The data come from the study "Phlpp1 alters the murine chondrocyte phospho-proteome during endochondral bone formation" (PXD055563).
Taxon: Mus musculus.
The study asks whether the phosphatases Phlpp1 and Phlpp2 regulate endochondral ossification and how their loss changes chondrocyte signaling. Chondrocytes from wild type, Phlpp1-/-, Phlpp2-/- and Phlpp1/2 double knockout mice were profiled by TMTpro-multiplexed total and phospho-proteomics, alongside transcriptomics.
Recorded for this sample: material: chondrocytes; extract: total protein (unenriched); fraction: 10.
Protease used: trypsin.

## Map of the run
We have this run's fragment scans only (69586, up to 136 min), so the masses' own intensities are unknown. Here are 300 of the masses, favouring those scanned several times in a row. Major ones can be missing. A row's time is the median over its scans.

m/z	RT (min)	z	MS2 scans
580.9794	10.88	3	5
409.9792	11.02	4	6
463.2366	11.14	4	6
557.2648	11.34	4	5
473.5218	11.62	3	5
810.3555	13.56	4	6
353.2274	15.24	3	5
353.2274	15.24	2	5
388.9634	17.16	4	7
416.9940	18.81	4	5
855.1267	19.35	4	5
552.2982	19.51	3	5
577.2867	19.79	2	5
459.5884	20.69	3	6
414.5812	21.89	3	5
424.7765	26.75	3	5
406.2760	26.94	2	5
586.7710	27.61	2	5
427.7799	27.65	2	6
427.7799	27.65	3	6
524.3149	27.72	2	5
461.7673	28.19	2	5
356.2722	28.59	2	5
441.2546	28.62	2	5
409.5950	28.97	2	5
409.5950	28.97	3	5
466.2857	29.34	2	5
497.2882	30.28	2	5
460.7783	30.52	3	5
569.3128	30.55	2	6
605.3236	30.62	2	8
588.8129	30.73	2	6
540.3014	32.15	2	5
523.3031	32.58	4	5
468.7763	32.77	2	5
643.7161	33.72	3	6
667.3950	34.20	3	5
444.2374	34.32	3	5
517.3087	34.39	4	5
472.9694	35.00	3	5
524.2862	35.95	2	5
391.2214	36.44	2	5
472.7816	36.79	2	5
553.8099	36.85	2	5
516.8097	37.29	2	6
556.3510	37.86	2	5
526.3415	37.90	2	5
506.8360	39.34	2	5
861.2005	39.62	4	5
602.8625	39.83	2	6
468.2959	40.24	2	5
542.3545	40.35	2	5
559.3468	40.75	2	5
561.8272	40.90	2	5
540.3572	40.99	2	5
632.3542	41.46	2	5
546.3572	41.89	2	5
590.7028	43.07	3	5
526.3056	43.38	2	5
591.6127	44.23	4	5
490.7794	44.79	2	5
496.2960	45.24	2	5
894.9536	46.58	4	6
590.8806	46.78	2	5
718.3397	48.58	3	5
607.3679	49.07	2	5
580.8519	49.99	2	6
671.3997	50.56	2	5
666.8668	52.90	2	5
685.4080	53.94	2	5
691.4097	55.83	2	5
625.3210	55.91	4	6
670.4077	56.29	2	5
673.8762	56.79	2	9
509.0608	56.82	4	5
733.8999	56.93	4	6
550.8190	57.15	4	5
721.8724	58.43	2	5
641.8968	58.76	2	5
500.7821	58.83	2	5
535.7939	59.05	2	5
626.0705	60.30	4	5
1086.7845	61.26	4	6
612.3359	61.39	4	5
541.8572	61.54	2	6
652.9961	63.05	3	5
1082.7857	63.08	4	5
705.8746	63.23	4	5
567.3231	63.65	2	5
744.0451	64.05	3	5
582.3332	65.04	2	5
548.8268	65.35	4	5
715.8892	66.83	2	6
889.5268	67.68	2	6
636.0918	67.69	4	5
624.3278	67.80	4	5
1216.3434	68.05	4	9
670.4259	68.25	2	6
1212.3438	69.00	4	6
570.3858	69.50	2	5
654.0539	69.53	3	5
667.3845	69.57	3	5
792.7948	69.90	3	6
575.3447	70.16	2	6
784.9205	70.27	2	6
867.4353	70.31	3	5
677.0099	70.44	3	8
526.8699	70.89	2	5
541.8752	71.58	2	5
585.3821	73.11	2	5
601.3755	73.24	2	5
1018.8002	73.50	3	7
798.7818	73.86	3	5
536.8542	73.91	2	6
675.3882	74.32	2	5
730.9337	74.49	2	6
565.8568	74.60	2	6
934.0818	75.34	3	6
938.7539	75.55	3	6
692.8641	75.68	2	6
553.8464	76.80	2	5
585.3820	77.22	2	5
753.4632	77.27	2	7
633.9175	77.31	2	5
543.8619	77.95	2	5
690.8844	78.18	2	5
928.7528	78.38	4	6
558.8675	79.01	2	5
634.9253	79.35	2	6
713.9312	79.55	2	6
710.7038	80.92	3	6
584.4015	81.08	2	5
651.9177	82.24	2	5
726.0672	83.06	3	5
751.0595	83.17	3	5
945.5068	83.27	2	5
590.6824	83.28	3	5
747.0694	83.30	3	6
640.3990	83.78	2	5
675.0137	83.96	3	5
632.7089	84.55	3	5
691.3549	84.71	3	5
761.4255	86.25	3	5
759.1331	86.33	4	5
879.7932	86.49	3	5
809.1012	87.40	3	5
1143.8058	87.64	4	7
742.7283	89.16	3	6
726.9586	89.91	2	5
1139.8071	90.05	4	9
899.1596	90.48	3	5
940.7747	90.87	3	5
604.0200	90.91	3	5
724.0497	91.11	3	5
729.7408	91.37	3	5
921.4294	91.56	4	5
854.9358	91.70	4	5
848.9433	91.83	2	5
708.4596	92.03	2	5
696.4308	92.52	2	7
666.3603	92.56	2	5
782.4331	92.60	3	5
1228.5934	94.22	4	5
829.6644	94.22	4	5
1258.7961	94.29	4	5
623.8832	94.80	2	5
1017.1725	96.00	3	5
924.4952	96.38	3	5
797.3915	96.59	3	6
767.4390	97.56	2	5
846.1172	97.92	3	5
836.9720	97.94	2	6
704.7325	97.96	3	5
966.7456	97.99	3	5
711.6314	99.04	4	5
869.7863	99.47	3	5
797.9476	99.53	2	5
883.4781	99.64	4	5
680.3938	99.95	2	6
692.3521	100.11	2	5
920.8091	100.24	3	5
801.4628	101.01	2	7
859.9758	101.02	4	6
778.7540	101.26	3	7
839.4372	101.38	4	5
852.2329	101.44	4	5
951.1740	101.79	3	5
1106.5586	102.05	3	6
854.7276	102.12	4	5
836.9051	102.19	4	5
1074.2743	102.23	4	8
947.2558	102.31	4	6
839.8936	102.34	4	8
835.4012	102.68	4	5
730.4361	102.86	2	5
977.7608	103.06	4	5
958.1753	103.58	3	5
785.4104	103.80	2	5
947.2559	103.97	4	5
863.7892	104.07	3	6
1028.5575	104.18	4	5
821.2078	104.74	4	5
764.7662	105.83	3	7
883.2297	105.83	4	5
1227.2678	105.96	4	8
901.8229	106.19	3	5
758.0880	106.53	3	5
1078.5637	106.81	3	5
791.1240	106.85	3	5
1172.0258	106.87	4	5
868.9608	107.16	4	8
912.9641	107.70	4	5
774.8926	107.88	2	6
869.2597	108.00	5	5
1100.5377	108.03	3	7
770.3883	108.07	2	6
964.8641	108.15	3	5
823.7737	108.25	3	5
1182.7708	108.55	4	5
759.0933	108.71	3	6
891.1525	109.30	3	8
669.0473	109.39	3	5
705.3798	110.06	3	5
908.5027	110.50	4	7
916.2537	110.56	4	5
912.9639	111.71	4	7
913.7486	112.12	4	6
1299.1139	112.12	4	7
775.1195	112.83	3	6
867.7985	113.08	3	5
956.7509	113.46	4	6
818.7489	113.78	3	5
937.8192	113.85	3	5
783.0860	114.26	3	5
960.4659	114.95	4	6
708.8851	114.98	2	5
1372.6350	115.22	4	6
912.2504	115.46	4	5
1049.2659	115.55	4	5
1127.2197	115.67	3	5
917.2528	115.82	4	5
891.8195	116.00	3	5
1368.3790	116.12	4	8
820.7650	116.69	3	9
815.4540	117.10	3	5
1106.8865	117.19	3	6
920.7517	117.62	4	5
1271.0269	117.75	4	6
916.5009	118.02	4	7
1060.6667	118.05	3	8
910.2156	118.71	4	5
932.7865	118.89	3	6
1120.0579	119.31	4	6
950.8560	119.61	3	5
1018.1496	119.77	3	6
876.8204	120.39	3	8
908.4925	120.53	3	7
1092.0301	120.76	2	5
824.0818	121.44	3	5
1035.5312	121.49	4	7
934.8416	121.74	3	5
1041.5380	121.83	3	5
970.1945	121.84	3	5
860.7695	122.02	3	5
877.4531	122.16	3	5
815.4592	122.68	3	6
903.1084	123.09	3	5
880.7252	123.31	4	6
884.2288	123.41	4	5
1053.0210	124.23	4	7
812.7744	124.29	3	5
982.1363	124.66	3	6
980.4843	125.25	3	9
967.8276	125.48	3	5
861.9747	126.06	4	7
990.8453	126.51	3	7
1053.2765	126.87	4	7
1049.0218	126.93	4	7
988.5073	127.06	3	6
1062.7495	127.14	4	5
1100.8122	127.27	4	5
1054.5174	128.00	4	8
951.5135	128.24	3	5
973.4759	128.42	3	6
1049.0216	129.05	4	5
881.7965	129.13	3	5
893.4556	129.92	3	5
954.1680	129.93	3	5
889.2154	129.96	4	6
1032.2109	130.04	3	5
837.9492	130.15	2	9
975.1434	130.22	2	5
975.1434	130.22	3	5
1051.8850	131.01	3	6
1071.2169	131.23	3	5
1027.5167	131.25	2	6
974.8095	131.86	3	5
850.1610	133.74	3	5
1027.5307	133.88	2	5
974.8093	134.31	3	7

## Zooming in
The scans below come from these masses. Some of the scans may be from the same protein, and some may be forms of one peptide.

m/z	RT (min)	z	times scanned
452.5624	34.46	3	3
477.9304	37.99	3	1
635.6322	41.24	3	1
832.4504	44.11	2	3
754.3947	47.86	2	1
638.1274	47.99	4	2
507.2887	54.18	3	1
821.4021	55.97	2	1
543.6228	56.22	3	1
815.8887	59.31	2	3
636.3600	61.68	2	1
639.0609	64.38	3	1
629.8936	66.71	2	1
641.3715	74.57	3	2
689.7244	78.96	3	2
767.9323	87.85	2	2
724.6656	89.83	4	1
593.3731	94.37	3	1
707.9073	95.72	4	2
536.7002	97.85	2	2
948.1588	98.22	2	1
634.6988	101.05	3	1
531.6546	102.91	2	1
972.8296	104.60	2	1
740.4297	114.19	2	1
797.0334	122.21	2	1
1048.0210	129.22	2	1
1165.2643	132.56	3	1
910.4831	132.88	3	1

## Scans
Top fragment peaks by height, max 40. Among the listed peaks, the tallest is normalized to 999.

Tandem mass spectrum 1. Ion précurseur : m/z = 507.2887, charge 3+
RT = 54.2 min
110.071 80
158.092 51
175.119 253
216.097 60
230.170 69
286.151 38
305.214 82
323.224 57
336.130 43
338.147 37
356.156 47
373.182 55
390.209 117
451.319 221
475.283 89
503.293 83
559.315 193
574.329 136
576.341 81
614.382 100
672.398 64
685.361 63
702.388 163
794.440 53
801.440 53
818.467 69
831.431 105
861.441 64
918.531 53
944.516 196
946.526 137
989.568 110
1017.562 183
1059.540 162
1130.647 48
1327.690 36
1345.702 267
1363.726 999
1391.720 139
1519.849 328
Ranked matches:
1. [TMTpro]-RDLEQAISQR	very strong, 99%
Fragment matches:
175.119,y(1)
390.209,y(3)
503.293,y(4)
574.329,y(5)
702.388,y(6)
831.431,y(7)
944.516,y(8)
1059.540,y(9)
576.341,b(2)
818.467,b(4)
946.526,b(5)
1017.562,b(6)
1130.647,b(7)
158.092,y(1)-NH3
286.151,y(2)-NH3
373.182,y(3)-NH3
685.361,y(6)-NH3
559.315,b(2)-NH3
672.398,b(3)-NH3
801.440,b(4)-NH3
918.531,a(5)
989.568,a(6)
1519.849,parent
216.097,internal-SQ
305.214,tag ion

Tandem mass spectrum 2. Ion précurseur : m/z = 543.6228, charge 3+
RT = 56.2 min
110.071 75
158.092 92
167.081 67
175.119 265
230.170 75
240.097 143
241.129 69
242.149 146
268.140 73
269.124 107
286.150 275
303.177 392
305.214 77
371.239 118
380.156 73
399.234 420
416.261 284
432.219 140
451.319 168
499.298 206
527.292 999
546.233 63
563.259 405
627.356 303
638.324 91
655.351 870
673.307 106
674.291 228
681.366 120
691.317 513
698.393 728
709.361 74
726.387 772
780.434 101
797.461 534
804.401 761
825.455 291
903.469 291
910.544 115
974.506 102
Ranked matches: unknown

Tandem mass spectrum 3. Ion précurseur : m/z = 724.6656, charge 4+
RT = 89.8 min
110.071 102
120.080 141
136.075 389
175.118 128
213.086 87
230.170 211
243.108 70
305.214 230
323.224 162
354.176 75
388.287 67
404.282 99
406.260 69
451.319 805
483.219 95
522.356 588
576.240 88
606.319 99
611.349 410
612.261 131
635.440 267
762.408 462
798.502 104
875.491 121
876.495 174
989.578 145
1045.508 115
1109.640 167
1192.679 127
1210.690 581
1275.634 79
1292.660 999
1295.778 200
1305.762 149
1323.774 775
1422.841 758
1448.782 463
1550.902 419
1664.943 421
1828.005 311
Ranked matches:
1. [TMTpro]-K[TMTpro]EENTLVQNYAAQYIAK[TMTpro]	very strong, 99%
Fragment matches:
451.319,y(1)
522.356,y(2)
635.440,y(3)
798.502,y(4)
1109.640,b(4)
1210.690,b(5)
1323.774,b(6)
1422.841,b(7)
1550.902,b(8)
1664.943,b(9)
1828.005,b(10)
1192.679,b(5)-H2O
1305.762,b(6)-H2O
1295.778,a(6)
243.108,internal-QN
136.075,Y immonium
305.214,tag ion

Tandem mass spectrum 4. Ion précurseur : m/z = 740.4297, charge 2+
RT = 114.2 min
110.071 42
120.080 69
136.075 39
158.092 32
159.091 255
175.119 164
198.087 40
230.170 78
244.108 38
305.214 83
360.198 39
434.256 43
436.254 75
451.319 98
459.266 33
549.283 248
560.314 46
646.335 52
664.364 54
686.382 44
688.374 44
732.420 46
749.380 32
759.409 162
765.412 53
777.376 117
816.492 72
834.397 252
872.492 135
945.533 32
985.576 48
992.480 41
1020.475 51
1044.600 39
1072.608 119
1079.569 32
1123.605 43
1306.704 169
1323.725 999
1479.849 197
Ranked matches:
1. [TMTpro]-MVETLSNLLR	strong, 90%
Fragment matches:
175.119,y(1)
816.492,y(7)
945.533,y(8)
1044.600,y(9)
436.254,b(1)
664.364,b(3)
765.412,b(4)
1079.569,b(7)
158.092,y(1)-NH3
1479.849,parent
305.214,tag ion
Another precursor seems to contribute: [TMTpro]-EDPMGWQSLLAQTVANR/3 at m/z 740.72, with y(3) 360.198, y(4) 459.266, b(2) 549.283, y(5) 560.314, b(3) 646.335, y(6) 688.374, y(7) 759.409, b(4) 777.376, b(5) 834.397, y(8) 872.492, y(9) 985.576, b(6) 1020.475, y(10) 1072.608

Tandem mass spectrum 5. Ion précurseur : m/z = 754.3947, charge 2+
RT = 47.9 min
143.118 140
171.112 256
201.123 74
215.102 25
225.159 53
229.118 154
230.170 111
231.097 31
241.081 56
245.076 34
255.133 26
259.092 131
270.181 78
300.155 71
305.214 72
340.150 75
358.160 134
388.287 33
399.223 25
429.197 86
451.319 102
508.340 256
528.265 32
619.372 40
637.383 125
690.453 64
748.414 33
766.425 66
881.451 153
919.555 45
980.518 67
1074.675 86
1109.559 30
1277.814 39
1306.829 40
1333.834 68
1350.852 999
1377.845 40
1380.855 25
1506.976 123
Ranked matches:
1. VAVEEVDEEGK[TMTpro]	very strong, 99%
Fragment matches:
451.319,y(1)
508.340,y(2)
637.383,y(3)
766.425,y(4)
881.451,y(5)
980.518,y(6)
1109.559,y(7)
171.112,b(2)
270.181,b(3)
399.223,b(4)
528.265,b(5)
619.372,y(3)-H2O
748.414,y(4)-H2O
143.118,a(2)
300.155,internal-AVE
340.150,internal-VEE-H2O
358.160,internal-VEE
429.197,internal-AVEE
305.214,tag ion

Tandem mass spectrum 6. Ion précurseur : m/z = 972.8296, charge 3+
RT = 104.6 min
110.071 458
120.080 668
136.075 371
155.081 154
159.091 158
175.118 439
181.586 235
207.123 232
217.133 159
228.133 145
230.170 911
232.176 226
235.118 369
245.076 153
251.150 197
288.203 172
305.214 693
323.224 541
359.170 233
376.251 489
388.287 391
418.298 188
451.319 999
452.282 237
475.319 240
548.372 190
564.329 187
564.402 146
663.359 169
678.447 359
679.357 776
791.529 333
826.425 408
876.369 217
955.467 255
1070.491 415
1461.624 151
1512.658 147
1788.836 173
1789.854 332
Ranked matches:
1. [TMTpro]-GTTDFEDEFDAPFNPHLNLK[TMTpro] selected as M+1	very strong, 99%
Fragment matches:
451.319,y(1)
564.402,y(2)
678.447,y(3)
791.529,y(4)
564.329,b(3)
679.357,b(4)
826.425,b(5)
955.467,b(6)
1070.491,b(7)
1461.624,b(10)
359.170,internal-PFN
110.071,H immonium
120.080,F immonium
305.214,tag ion

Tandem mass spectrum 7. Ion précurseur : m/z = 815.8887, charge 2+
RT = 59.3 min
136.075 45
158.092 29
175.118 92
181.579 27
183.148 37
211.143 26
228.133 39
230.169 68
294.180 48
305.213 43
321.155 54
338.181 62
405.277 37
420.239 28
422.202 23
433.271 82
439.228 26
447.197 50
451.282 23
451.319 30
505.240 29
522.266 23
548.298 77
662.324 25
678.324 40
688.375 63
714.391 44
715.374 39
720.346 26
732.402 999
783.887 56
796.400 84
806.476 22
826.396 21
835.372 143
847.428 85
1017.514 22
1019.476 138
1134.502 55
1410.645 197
Ranked matches:
1. [TMTpro]-QN[Deamidated]GDDPLM[Oxidation]TYR	moderate, 65%
2. [TMTpro]-QN[Deamidated]GDDP[Oxidation]LMTYR	very weak, 35%
These differ only in where the modification sits.
Fragment matches under the best match:
175.118,y(1)
338.181,y(2)
439.228,y(3)
796.400,y(6)
433.271,b(1)
548.298,b(2)
720.346,b(4)
835.372,b(5)
158.092,y(1)-NH3
321.155,y(2)-NH3
422.202,y(3)-NH3
522.266,y(4)-CH4SO
732.402,y(6)-CH4SO
847.428,y(7)-CH4SO
1019.476,y(9)-CH4SO
1134.502,y(10)-CH4SO
405.277,a(1)
783.887,parent-CH4SO++
136.075,Y immonium
305.213,tag ion

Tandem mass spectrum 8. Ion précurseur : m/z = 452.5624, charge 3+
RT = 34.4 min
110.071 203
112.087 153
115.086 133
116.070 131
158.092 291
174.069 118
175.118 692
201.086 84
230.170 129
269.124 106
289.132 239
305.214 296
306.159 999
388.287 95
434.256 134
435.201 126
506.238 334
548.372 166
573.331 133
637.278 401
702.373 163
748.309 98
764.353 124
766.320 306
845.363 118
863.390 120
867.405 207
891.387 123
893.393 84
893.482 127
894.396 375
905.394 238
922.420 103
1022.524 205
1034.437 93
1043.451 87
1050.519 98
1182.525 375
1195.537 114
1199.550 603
Ranked matches:
1. [TMTpro]-EREMAEMR	very strong, 99%
Fragment matches:
175.118,y(1)
306.159,y(2)
435.201,y(3)
506.238,y(4)
637.278,y(5)
766.320,y(6)
922.420,y(7)
434.256,b(1)
1050.519,b(6)
158.092,y(1)-NH3
289.132,y(2)-NH3
748.309,y(6)-H2O
905.394,y(7)-NH3
573.331,b(2)-NH3
702.373,b(3)-NH3
1022.524,a(6)
201.086,internal-AE
112.087,R-NH3 immonium
305.214,tag ion

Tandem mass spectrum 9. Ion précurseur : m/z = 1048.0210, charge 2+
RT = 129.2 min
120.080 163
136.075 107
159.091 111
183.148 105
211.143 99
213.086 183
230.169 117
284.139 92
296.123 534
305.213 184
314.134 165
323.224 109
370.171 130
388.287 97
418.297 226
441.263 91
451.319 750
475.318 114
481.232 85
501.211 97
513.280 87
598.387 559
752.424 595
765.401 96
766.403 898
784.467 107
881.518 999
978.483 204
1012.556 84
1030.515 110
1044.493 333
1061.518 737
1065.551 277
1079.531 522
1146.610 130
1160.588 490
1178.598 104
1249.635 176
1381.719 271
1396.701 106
Ranked matches: unknown

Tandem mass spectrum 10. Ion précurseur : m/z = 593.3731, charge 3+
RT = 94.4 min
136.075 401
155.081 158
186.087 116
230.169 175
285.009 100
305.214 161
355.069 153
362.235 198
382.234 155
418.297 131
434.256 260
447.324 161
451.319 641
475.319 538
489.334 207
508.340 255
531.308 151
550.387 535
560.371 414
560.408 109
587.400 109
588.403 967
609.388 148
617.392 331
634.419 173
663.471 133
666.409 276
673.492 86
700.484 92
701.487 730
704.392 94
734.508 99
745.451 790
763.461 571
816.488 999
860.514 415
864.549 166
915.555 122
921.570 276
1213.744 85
Ranked matches:
1. [TMTpro]-IAAGQAVEAIVK[TMTpro]	very strong, 99%
Fragment matches:
451.319,y(1)
550.387,y(2)
663.471,y(3)
734.508,y(4)
418.297,b(1)
489.334,b(2)
560.371,b(3)
617.392,b(4)
745.451,b(5)
816.488,b(6)
915.555,b(7)
305.214,tag ion

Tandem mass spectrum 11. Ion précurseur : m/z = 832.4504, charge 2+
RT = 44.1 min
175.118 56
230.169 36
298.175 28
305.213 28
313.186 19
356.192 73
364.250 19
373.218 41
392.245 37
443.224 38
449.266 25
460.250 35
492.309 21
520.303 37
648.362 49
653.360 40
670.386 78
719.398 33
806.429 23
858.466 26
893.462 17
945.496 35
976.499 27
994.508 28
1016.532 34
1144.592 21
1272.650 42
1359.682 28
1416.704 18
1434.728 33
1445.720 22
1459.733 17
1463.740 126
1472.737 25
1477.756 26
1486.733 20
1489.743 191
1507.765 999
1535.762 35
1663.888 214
Ranked matches:
1. [TMTpro]-SGAQASSTPLSPTR	very strong, 99%
Fragment matches:
175.118,y(1)
373.218,y(3)
460.250,y(4)
670.386,y(6)
858.466,y(8)
945.496,y(9)
1016.532,y(10)
1144.592,y(11)
1272.650,y(13)
392.245,b(1)
449.266,b(2)
520.303,b(3)
648.362,b(4)
719.398,b(5)
806.429,b(6)
893.462,b(7)
994.508,b(8)
356.192,y(3)-NH3
443.224,y(4)-NH3
653.360,y(6)-NH3
976.499,b(8)-H2O
364.250,a(1)
492.309,a(3)
1663.888,parent
298.175,internal-PLS
305.213,tag ion

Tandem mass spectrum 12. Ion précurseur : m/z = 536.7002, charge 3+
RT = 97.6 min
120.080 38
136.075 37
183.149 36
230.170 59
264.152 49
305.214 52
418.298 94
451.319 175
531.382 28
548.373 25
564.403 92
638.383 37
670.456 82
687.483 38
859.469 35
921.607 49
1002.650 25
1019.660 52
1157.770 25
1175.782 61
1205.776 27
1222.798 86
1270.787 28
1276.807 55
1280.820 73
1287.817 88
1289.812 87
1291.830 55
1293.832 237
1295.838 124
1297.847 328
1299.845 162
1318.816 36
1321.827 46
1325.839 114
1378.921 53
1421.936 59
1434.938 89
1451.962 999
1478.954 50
Ranked matches:
1. [TMTpro]-IIRPIFLK[TMTpro]	strong, 85%
2. [TMTpro]-LLRPLFIK[TMTpro]	very weak, 10%
These differ only by I and L, which have the same mass.
Fragment matches under the best match:
451.319,y(1)
564.403,y(2)
921.607,y(5)
418.298,b(1)
531.382,b(2)
687.483,b(3)
1157.770,b(7)
670.456,b(3)-NH3
120.080,F immonium
305.214,tag ion

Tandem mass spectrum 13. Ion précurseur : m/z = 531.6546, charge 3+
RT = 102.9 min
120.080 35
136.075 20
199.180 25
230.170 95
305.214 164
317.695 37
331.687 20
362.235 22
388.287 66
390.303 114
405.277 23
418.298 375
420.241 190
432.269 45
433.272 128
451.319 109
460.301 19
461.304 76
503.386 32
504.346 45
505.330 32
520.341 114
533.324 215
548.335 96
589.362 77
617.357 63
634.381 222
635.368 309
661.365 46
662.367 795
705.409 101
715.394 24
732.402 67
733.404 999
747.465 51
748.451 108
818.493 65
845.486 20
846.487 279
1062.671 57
Ranked matches:
1. [TMTpro]-DLEALLNS[Dehydrated]K[TMTpro]	strong, 90%
Fragment matches:
451.319,y(1)
520.341,y(2)
634.381,y(3)
317.695,y(3)++
747.465,y(4)
420.241,b(1)
533.324,b(2)
662.367,b(3)
733.404,b(4)
846.487,b(5)
617.357,y(3)-NH3
715.394,b(4)-H2O
505.330,a(2)
705.409,a(4)
818.493,a(5)
305.214,tag ion

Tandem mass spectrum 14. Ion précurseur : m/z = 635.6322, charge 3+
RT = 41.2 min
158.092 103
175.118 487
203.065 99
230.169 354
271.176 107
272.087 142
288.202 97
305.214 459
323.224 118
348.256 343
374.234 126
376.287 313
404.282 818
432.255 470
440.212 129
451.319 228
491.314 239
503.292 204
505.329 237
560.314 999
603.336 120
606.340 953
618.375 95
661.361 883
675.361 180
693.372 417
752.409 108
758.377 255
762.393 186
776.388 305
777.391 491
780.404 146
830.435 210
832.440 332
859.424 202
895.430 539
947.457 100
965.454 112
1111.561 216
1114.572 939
Ranked matches:
1. [TMTpro]-VSDSSDSM[Oxidation]DTGAGSIR	very strong, 99%
Fragment matches:
175.118,y(1)
288.202,y(2)
432.255,y(4)
503.292,y(5)
560.314,y(6)
661.361,y(7)
776.388,y(8)
404.282,b(1)
491.314,b(2)
606.340,b(3)
693.372,b(4)
780.404,b(5)
895.430,b(6)
158.092,y(1)-NH3
271.176,y(2)-NH3
758.377,y(8)-H2O
859.424,y(9)-CH4SO
675.361,b(4)-H2O
762.393,b(5)-H2O
376.287,a(1)
752.409,a(5)
203.065,internal-SD
305.214,tag ion

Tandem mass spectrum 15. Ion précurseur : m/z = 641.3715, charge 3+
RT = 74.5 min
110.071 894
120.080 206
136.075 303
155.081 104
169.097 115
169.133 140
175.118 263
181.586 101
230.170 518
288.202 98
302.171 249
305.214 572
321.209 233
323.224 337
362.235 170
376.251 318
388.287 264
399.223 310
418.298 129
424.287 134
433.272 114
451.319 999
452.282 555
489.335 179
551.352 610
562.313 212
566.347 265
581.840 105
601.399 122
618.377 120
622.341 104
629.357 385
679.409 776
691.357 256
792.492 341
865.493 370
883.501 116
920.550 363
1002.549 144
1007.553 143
Ranked matches:
1. [TMTpro]-FVQLQHGEIDK[TMTpro]	very strong, 99%
Fragment matches:
451.319,y(1)
566.347,y(2)
865.493,y(5)
1002.549,y(6)
452.282,b(1)
551.352,b(2)
679.409,b(3)
792.492,b(4)
920.550,b(5)
622.341,b(8)++
424.287,a(1)
110.071,H immonium
120.080,F immonium
305.214,tag ion

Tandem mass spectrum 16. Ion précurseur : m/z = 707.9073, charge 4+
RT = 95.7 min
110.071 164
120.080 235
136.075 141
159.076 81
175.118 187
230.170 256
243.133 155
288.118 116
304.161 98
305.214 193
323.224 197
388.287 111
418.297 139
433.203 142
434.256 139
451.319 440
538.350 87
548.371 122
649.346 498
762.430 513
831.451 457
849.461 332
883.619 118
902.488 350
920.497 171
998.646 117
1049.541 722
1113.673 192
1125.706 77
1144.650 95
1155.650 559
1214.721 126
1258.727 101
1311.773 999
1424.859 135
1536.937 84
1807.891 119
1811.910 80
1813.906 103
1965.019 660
Ranked matches:
1. [TMTpro]-ESQISAEIELLPTN[Deamidated]DK[TMTpro]K[TMTpro]	very strong, 99%
Fragment matches:
451.319,y(1)
883.619,y(2)
998.646,y(3)
1113.673,y(4)
1214.721,y(5)
1311.773,y(6)
1424.859,y(7)
434.256,b(1)
649.346,b(3)
762.430,b(4)
849.461,b(5)
920.497,b(6)
1049.541,b(7)
831.451,b(5)-H2O
902.488,b(6)-H2O
159.076,internal-SA
243.133,internal-EI
288.118,internal-SAE
305.214,tag ion

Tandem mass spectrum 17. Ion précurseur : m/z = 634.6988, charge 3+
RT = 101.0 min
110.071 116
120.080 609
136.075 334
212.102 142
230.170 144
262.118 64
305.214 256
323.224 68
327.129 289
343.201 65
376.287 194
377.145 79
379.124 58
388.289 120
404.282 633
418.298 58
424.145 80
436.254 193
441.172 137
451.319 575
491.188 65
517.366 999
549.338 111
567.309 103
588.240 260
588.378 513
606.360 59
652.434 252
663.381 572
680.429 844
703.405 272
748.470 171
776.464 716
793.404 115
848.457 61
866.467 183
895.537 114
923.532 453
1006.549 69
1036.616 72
Ranked matches:
1. [TMTpro]-MIGGLFIYN[Deamidated]HK[TMTpro]	very strong, 99%
Fragment matches:
451.319,y(1)
588.378,y(2)
703.405,y(3)
866.467,y(4)
436.254,b(1)
549.338,b(2)
606.360,b(3)
663.381,b(4)
776.464,b(5)
923.532,b(6)
1036.616,b(7)
848.457,y(4)-H2O
748.470,a(5)
895.537,a(6)
110.071,H immonium
120.080,F immonium
136.075,Y immonium
305.214,tag ion

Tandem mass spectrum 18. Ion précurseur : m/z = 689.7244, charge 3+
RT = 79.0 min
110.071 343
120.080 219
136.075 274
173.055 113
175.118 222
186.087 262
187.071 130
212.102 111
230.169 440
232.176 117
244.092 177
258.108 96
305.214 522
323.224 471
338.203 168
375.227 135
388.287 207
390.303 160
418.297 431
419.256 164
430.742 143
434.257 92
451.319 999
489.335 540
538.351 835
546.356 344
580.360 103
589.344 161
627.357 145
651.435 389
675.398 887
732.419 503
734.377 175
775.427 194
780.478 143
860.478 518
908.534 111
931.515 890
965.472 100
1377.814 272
Ranked matches:
1. [TMTpro]-LAGEGQAIDGAELSK[TMTpro]	very strong, 99%
Fragment matches:
451.319,y(1)
538.351,y(2)
651.435,y(3)
780.478,y(4)
908.534,y(6)
418.297,b(1)
489.335,b(2)
546.356,b(3)
675.398,b(4)
732.419,b(5)
860.478,b(6)
931.515,b(7)
390.303,a(1)
173.055,internal-DG
186.087,internal-GQ
187.071,internal-GE
244.092,internal-GEG
258.108,internal-AGE
305.214,tag ion

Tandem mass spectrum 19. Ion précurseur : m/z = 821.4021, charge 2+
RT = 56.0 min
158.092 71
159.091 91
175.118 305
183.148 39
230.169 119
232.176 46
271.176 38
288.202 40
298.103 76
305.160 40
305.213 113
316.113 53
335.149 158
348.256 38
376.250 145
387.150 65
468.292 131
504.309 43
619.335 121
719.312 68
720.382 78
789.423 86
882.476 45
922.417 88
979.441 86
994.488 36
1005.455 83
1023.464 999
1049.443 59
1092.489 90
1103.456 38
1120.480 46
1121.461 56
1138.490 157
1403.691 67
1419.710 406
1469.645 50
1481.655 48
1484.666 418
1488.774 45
Ranked matches:
1. [TMTpro]-AQN[Deamidated]TWGC[Carbamidomethyl]GSSLR	very strong, 99%
Fragment matches:
175.118,y(1)
288.202,y(2)
922.417,y(8)
1023.464,y(9)
1138.490,y(10)
376.250,b(1)
504.309,b(2)
619.335,b(3)
720.382,b(4)
158.092,y(1)-NH3
271.176,y(2)-NH3
719.312,y(7)-NH3
1005.455,y(9)-H2O
1120.480,y(10)-H2O
1121.461,y(10)-NH3
348.256,a(1)
159.091,W immonium
305.213,tag ion

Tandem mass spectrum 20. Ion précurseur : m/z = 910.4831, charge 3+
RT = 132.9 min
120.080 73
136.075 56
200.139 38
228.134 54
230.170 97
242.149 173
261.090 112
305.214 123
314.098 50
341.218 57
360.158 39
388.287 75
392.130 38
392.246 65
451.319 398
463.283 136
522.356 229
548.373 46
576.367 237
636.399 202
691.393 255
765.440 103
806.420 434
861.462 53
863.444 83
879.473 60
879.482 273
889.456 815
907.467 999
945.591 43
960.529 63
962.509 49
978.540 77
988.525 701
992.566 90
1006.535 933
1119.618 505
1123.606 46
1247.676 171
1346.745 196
Ranked matches:
1. [TMTpro]-SALDDTVLQVMEMINENAK[TMTpro]	very strong, 99%
Fragment matches:
451.319,y(1)
522.356,y(2)
636.399,y(3)
765.440,y(4)
879.482,y(5)
992.566,y(6)
1123.606,y(7)
962.509,y(14)++
392.246,b(1)
463.283,b(2)
576.367,b(3)
691.393,b(4)
806.420,b(5)
907.467,b(6)
1006.535,b(7)
1119.618,b(8)
1247.676,b(9)
1346.745,b(10)
889.456,b(6)-H2O
988.525,b(7)-H2O
548.373,a(3)
879.473,a(6)
978.540,a(7)
200.139,internal-QV-CO
228.134,internal-QV
242.149,internal-LQ
261.090,internal-ME
341.218,internal-VLQ
360.158,internal-VME
392.130,internal-MEM
305.214,tag ion

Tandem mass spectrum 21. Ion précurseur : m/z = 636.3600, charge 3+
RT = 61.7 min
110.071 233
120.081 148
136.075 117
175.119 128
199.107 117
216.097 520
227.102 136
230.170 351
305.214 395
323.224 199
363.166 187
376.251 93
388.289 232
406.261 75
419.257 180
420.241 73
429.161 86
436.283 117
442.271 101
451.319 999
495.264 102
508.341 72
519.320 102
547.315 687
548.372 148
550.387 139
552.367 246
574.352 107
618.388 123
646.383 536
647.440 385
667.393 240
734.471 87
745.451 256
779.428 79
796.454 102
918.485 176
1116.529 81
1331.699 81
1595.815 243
Ranked matches:
1. [TMTpro]-NQVVPESDSPVK[TMTpro]	very strong, 99%
Fragment matches:
451.319,y(1)
550.387,y(2)
647.440,y(3)
734.471,y(4)
419.257,b(1)
547.315,b(2)
646.383,b(3)
745.451,b(4)
519.320,a(2)
618.388,a(3)
199.107,internal-PE-CO
227.102,internal-PE
429.161,internal-PESD
305.214,tag ion

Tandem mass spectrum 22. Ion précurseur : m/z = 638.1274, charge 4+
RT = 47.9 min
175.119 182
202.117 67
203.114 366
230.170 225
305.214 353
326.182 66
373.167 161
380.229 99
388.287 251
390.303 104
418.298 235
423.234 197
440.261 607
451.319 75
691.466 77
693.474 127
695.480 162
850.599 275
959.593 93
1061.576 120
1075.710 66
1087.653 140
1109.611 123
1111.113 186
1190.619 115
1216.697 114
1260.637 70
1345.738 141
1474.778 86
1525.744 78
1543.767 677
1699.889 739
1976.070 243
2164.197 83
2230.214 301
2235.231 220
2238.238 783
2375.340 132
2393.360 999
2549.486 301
Ranked matches:
1. [TMTpro]-LK[TMTpro]PQEEEQSK[TMTpro]PPAR	very strong, 99%
Fragment matches:
175.119,y(1)
440.261,y(4)
959.593,y(6)
1087.653,y(7)
1216.697,y(8)
1345.738,y(9)
1474.778,y(10)
1699.889,y(12)
418.298,b(1)
850.599,b(2)
1075.710,b(4)
326.182,y(3)-NH3
423.234,y(4)-NH3
390.303,a(1)
2549.486,parent
305.214,tag ion

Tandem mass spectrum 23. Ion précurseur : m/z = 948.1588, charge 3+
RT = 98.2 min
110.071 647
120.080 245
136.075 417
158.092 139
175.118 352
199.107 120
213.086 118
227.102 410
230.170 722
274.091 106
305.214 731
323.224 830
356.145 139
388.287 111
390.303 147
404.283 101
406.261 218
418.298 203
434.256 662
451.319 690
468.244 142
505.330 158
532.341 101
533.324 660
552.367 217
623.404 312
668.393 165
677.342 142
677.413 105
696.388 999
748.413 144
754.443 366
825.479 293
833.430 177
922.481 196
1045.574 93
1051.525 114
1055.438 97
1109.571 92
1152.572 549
Ranked matches:
1. [TMTpro]-EVYPEETPELGAIM[Oxidation]HAMATK[TMTpro] selected as M+1	strong, 85%
2. [TMTpro]-EVYPEETPELGAIMH[Oxidation]AMATK[TMTpro] selected as M+1	very weak, 15%
These differ only in where the modification sits.
Fragment matches under the best match:
451.319,y(1)
552.367,y(2)
623.404,y(3)
754.443,y(4)
825.479,y(5)
1109.571,y(7)
434.256,b(1)
533.324,b(2)
696.388,b(3)
922.481,b(5)
1051.525,b(6)
1152.572,b(7)
1045.574,y(7)-CH4SO
406.261,a(1)
505.330,a(2)
668.393,a(3)
199.107,internal-TP
227.102,internal-PE
356.145,internal-PEE
468.244,internal-PELGA
110.071,H immonium
136.075,Y immonium
305.214,tag ion

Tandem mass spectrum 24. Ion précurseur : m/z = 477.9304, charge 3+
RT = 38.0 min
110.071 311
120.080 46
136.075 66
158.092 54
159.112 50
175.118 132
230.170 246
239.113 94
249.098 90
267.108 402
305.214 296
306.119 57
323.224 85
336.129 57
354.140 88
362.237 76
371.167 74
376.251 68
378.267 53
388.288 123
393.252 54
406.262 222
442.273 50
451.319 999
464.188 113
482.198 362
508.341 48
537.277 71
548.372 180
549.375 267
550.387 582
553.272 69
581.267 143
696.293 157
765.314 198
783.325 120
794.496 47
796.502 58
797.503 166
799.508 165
Ranked matches:
1. HESQVDSVVK[TMTpro]	very strong, 99%
Fragment matches:
451.319,y(1)
550.387,y(2)
267.108,b(2)
354.140,b(3)
482.198,b(4)
581.267,b(5)
696.293,b(6)
783.325,b(7)
249.098,b(2)-H2O
336.129,b(3)-H2O
464.188,b(4)-H2O
765.314,b(7)-H2O
239.113,a(2)
553.272,a(5)
110.071,H immonium
305.214,tag ion

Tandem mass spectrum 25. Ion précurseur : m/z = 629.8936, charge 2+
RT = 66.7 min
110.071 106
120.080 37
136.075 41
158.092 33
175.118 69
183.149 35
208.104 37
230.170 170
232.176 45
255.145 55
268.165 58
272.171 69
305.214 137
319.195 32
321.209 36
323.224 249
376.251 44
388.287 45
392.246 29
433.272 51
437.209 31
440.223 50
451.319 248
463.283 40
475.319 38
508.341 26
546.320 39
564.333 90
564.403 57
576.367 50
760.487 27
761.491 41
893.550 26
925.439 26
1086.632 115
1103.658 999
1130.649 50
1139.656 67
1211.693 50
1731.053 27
Ranked matches:
1. [TMTpro]-AVTLAVQPR	strong, 90%
Fragment matches:
175.118,y(1)
272.171,y(2)
376.251,b(1)
475.319,b(2)
576.367,b(3)
760.487,b(5)
158.092,y(1)-NH3
255.145,y(2)-NH3
305.214,tag ion

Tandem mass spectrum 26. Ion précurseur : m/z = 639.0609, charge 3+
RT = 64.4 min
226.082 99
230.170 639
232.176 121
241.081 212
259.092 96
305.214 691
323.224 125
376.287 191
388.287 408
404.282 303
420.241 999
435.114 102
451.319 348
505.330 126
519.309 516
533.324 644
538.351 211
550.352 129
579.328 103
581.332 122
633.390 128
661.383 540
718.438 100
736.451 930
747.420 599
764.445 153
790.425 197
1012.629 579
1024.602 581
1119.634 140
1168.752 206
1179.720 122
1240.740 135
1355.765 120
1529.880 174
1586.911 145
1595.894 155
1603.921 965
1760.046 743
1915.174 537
Ranked matches:
1. [TMTpro]-VDLDK[TMTpro]PTSK[TMTpro]	very strong, 99%
Fragment matches:
451.319,y(1)
538.351,y(2)
736.451,y(4)
1168.752,y(5)
404.282,b(1)
519.309,b(2)
747.420,b(4)
1179.720,b(5)
718.438,y(4)-H2O
376.287,a(1)
633.390,parent-NH3+++
1915.174,parent
305.214,tag ion

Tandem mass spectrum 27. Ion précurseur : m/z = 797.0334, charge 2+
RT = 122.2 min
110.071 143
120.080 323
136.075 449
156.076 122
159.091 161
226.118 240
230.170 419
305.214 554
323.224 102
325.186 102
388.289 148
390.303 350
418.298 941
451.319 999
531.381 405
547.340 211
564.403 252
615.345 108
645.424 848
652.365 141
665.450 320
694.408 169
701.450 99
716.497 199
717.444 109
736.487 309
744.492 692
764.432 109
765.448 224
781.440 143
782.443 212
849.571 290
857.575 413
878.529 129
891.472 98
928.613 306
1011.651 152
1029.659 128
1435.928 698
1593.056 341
Ranked matches:
1. [TMTpro]-LLNVLATIK[TMTpro]	very strong, 99%
Fragment matches:
451.319,y(1)
564.403,y(2)
665.450,y(3)
736.487,y(4)
849.571,y(5)
418.298,b(1)
531.381,b(2)
645.424,b(3)
744.492,b(4)
857.575,b(5)
928.613,b(6)
1029.659,b(7)
1011.651,b(7)-H2O
390.303,a(1)
716.497,a(4)
1593.056,parent
305.214,tag ion

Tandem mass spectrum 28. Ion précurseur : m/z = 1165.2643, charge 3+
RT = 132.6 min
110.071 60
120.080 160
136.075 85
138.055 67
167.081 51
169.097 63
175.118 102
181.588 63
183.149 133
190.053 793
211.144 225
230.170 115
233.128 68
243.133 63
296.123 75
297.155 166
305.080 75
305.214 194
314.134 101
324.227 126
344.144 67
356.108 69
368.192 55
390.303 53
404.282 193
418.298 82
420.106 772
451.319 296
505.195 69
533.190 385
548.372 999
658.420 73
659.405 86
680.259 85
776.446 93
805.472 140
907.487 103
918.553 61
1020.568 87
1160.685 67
Ranked matches:
1. [Acetyl]-M[Oxidation]DDLFPLIFPSEPAQASGPYVEIIEQPK[TMTpro]	strong, 90%
Fragment matches:
451.319,y(1)
548.372,y(2)
805.472,y(4)
918.553,y(5)
1160.685,y(7)
190.053,b(1)
305.080,b(2)
420.106,b(3)
533.190,b(4)
680.259,b(5)
658.420,y(3)-H2O
659.405,y(3)-NH3
356.108,b(3)-CH4SO
505.195,a(4)
169.097,internal-PA
183.149,internal-PL-CO
211.144,internal-PL
243.133,internal-EI
296.123,internal-PSE-H2O
297.155,internal-PAQ
314.134,internal-PSE
324.227,internal-PLI
344.144,internal-DDL
368.192,internal-PAQA
120.080,F immonium
136.075,Y immonium
305.214,tag ion

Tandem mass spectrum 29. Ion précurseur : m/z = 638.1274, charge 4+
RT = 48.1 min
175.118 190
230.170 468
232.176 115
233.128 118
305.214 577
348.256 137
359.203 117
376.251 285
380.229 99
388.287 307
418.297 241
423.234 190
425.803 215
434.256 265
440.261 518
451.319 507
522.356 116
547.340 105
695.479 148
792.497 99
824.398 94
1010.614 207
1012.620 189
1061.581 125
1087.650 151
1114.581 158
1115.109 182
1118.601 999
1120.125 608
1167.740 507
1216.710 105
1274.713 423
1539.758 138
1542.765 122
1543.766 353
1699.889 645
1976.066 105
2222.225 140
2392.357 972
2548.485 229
Same precursor as scan 22 and at about the same time. The peaks in common include scan 22's b(1), y(1), y(4), y(7) and y(12).
Ranked matches:
1. [TMTpro]-LK[TMTpro]PQEEEQSK[TMTpro]PPAR	strong, 90%
Fragment matches:
175.118,y(1)
440.261,y(4)
1087.650,y(7)
1699.889,y(12)
418.297,b(1)
425.803,b(2)++
423.234,y(4)-NH3
305.214,tag ion

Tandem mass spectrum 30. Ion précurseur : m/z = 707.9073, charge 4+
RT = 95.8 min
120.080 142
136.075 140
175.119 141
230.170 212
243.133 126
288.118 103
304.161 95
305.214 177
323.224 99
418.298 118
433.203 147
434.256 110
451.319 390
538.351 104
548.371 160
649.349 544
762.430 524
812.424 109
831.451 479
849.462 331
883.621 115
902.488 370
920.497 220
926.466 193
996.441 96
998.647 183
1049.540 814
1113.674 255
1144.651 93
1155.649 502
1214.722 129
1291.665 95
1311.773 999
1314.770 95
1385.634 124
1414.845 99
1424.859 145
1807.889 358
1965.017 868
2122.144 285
Same precursor as scan 16 and at about the same time. The peaks in common include that scan's b(7), y(1), y(2), y(3), y(4), y(5), y(6) and y(7).
Ranked matches:
1. [TMTpro]-ESQISAEIELLPTN[Deamidated]DK[TMTpro]K[TMTpro]	very strong, 99%
Fragment matches:
451.319,y(1)
883.621,y(2)
998.647,y(3)
1113.674,y(4)
1214.722,y(5)
1311.773,y(6)
1424.859,y(7)
434.256,b(1)
649.349,b(3)
762.430,b(4)
849.462,b(5)
920.497,b(6)
1049.540,b(7)
1291.665,b(9)
831.451,b(5)-H2O
902.488,b(6)-H2O
243.133,internal-EI
288.118,internal-SAE
305.214,tag ion

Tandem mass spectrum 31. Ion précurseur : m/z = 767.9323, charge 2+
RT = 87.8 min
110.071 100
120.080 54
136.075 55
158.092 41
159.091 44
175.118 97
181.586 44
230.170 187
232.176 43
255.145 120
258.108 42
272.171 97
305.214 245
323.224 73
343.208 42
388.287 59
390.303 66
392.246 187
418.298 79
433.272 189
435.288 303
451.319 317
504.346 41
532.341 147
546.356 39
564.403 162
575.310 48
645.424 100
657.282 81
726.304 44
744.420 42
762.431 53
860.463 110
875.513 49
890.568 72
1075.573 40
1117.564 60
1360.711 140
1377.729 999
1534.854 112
Ranked matches:
1. [TMTpro]-LQESLMSVAPR	very strong, 99%
Fragment matches:
175.118,y(1)
272.171,y(2)
343.208,y(3)
860.463,y(8)
1117.564,y(10)
418.298,b(1)
546.356,b(2)
762.431,b(4)
875.513,b(5)
158.092,y(1)-NH3
255.145,y(2)-NH3
744.420,b(4)-H2O
1075.573,b(7)-H2O
390.303,a(1)
1534.854,parent
305.214,tag ion

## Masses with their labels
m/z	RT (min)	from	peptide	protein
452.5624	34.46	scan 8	[TMTpro]-EREMAEMR	Lmna
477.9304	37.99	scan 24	HESQVDSVVK[TMTpro]	Reep5
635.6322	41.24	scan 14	[TMTpro]-VSDSSDSM[Oxidation]DTGAGSIR	Atp5if1
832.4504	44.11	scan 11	[TMTpro]-SGAQASSTPLSPTR	Lmna
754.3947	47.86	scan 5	VAVEEVDEEGK[TMTpro]	Lmna
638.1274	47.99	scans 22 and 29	[TMTpro]-LK[TMTpro]PQEEEQSK[TMTpro]PPAR	Lig1
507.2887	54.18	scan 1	[TMTpro]-RDLEQAISQR	Rela
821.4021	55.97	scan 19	[TMTpro]-AQN[Deamidated]TWGC[Carbamidomethyl]GSSLR	Lmna
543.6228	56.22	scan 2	no label	-
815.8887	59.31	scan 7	[TMTpro]-QN[Deamidated]GDDPLM[Oxidation]TYR (site uncertain)	Lmna
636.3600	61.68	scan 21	[TMTpro]-NQVVPESDSPVK[TMTpro]	Lig1
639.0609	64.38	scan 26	[TMTpro]-VDLDK[TMTpro]PTSK[TMTpro]	Tgoln1 (or a close relative)
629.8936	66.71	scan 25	[TMTpro]-AVTLAVQPR	Btaf1
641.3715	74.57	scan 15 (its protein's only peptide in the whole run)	[TMTpro]-FVQLQHGEIDK[TMTpro]	Cpeb4 (rests on one peptide)
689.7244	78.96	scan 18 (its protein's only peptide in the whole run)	[TMTpro]-LAGEGQAIDGAELSK[TMTpro]	Wdr37 (rests on one peptide)
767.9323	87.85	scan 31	[TMTpro]-LQESLMSVAPR	Abat
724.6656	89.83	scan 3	[TMTpro]-K[TMTpro]EENTLVQNYAAQYIAK[TMTpro]	Btaf1
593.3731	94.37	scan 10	[TMTpro]-IAAGQAVEAIVK[TMTpro]	Btaf1
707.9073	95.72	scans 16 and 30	[TMTpro]-ESQISAEIELLPTN[Deamidated]DK[TMTpro]K[TMTpro]	Ap2m1
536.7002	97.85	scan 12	[TMTpro]-IIRPIFLK[TMTpro]	Reep5
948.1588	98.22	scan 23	[TMTpro]-EVYPEETPELGAIM[Oxidation]HAMATK[TMTpro] selected as M+1 (site uncertain)	Fam20b
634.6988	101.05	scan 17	[TMTpro]-MIGGLFIYN[Deamidated]HK[TMTpro]	Ap2m1
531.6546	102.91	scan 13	[TMTpro]-DLEALLNS[Dehydrated]K[TMTpro]	Lmna
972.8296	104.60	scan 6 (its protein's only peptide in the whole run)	[TMTpro]-GTTDFEDEFDAPFNPHLNLK[TMTpro] selected as M+1	Syde1 (rests on one peptide)
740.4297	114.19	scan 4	[TMTpro]-MVETLSNLLR	Lig1
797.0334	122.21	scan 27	[TMTpro]-LLNVLATIK[TMTpro]	Fam20b
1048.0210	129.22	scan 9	no label	-
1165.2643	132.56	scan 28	[Acetyl]-M[Oxidation]DDLFPLIFPSEPAQASGPYVEIIEQPK[TMTpro]	Rela
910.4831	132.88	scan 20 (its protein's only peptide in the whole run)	[TMTpro]-SALDDTVLQVMEMINENAK[TMTpro]	Chsy3 (rests on one peptide)

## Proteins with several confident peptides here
- Scans 1 and 28: 2 peptides of Transcription factor p65 (Rela, Q04207). These scans cover residues 1-28 and 124-133 of its 549 residues.
- Scans 3, 10 and 25: 3 peptides of B-TFIID TATA-box binding protein associated factor 1 (Btaf1, E9QAE3). These scans cover residues 60-71, 744-752 and 886-902 of its 1848 residues.
- Scans 4, 21, 22 and 29: 3 peptides of DNA ligase 1 (Lig1, P37913). These scans cover residues 43-54, 209-222 and 306-315 of its 916 residues.
- Scans 5, 7, 8, 11, 13 and 19: 6 peptides of Prelamin-A/C (Lmna, P48678). These scans cover residues 12-25, 136-144, 342-349, 440-450, 472-482 and 516-527 of its 665 residues.
- Scans 12 and 24: 2 peptides of Receptor expression-enhancing protein (Reep5, G3X8R0). These scans cover residues 140-157 of its 189 residues.
- Scans 16, 17 and 30: 2 peptides of AP-2 complex subunit mu (Ap2m1, P84091). These scans cover residues 1-11 and 363-379 of its 435 residues.
- Scans 23 and 27: 2 peptides of Glycosaminoglycan xylosylkinase (Fam20b, Q8VCS3). These scans cover residues 75-94 and 379-387 of its 409 residues.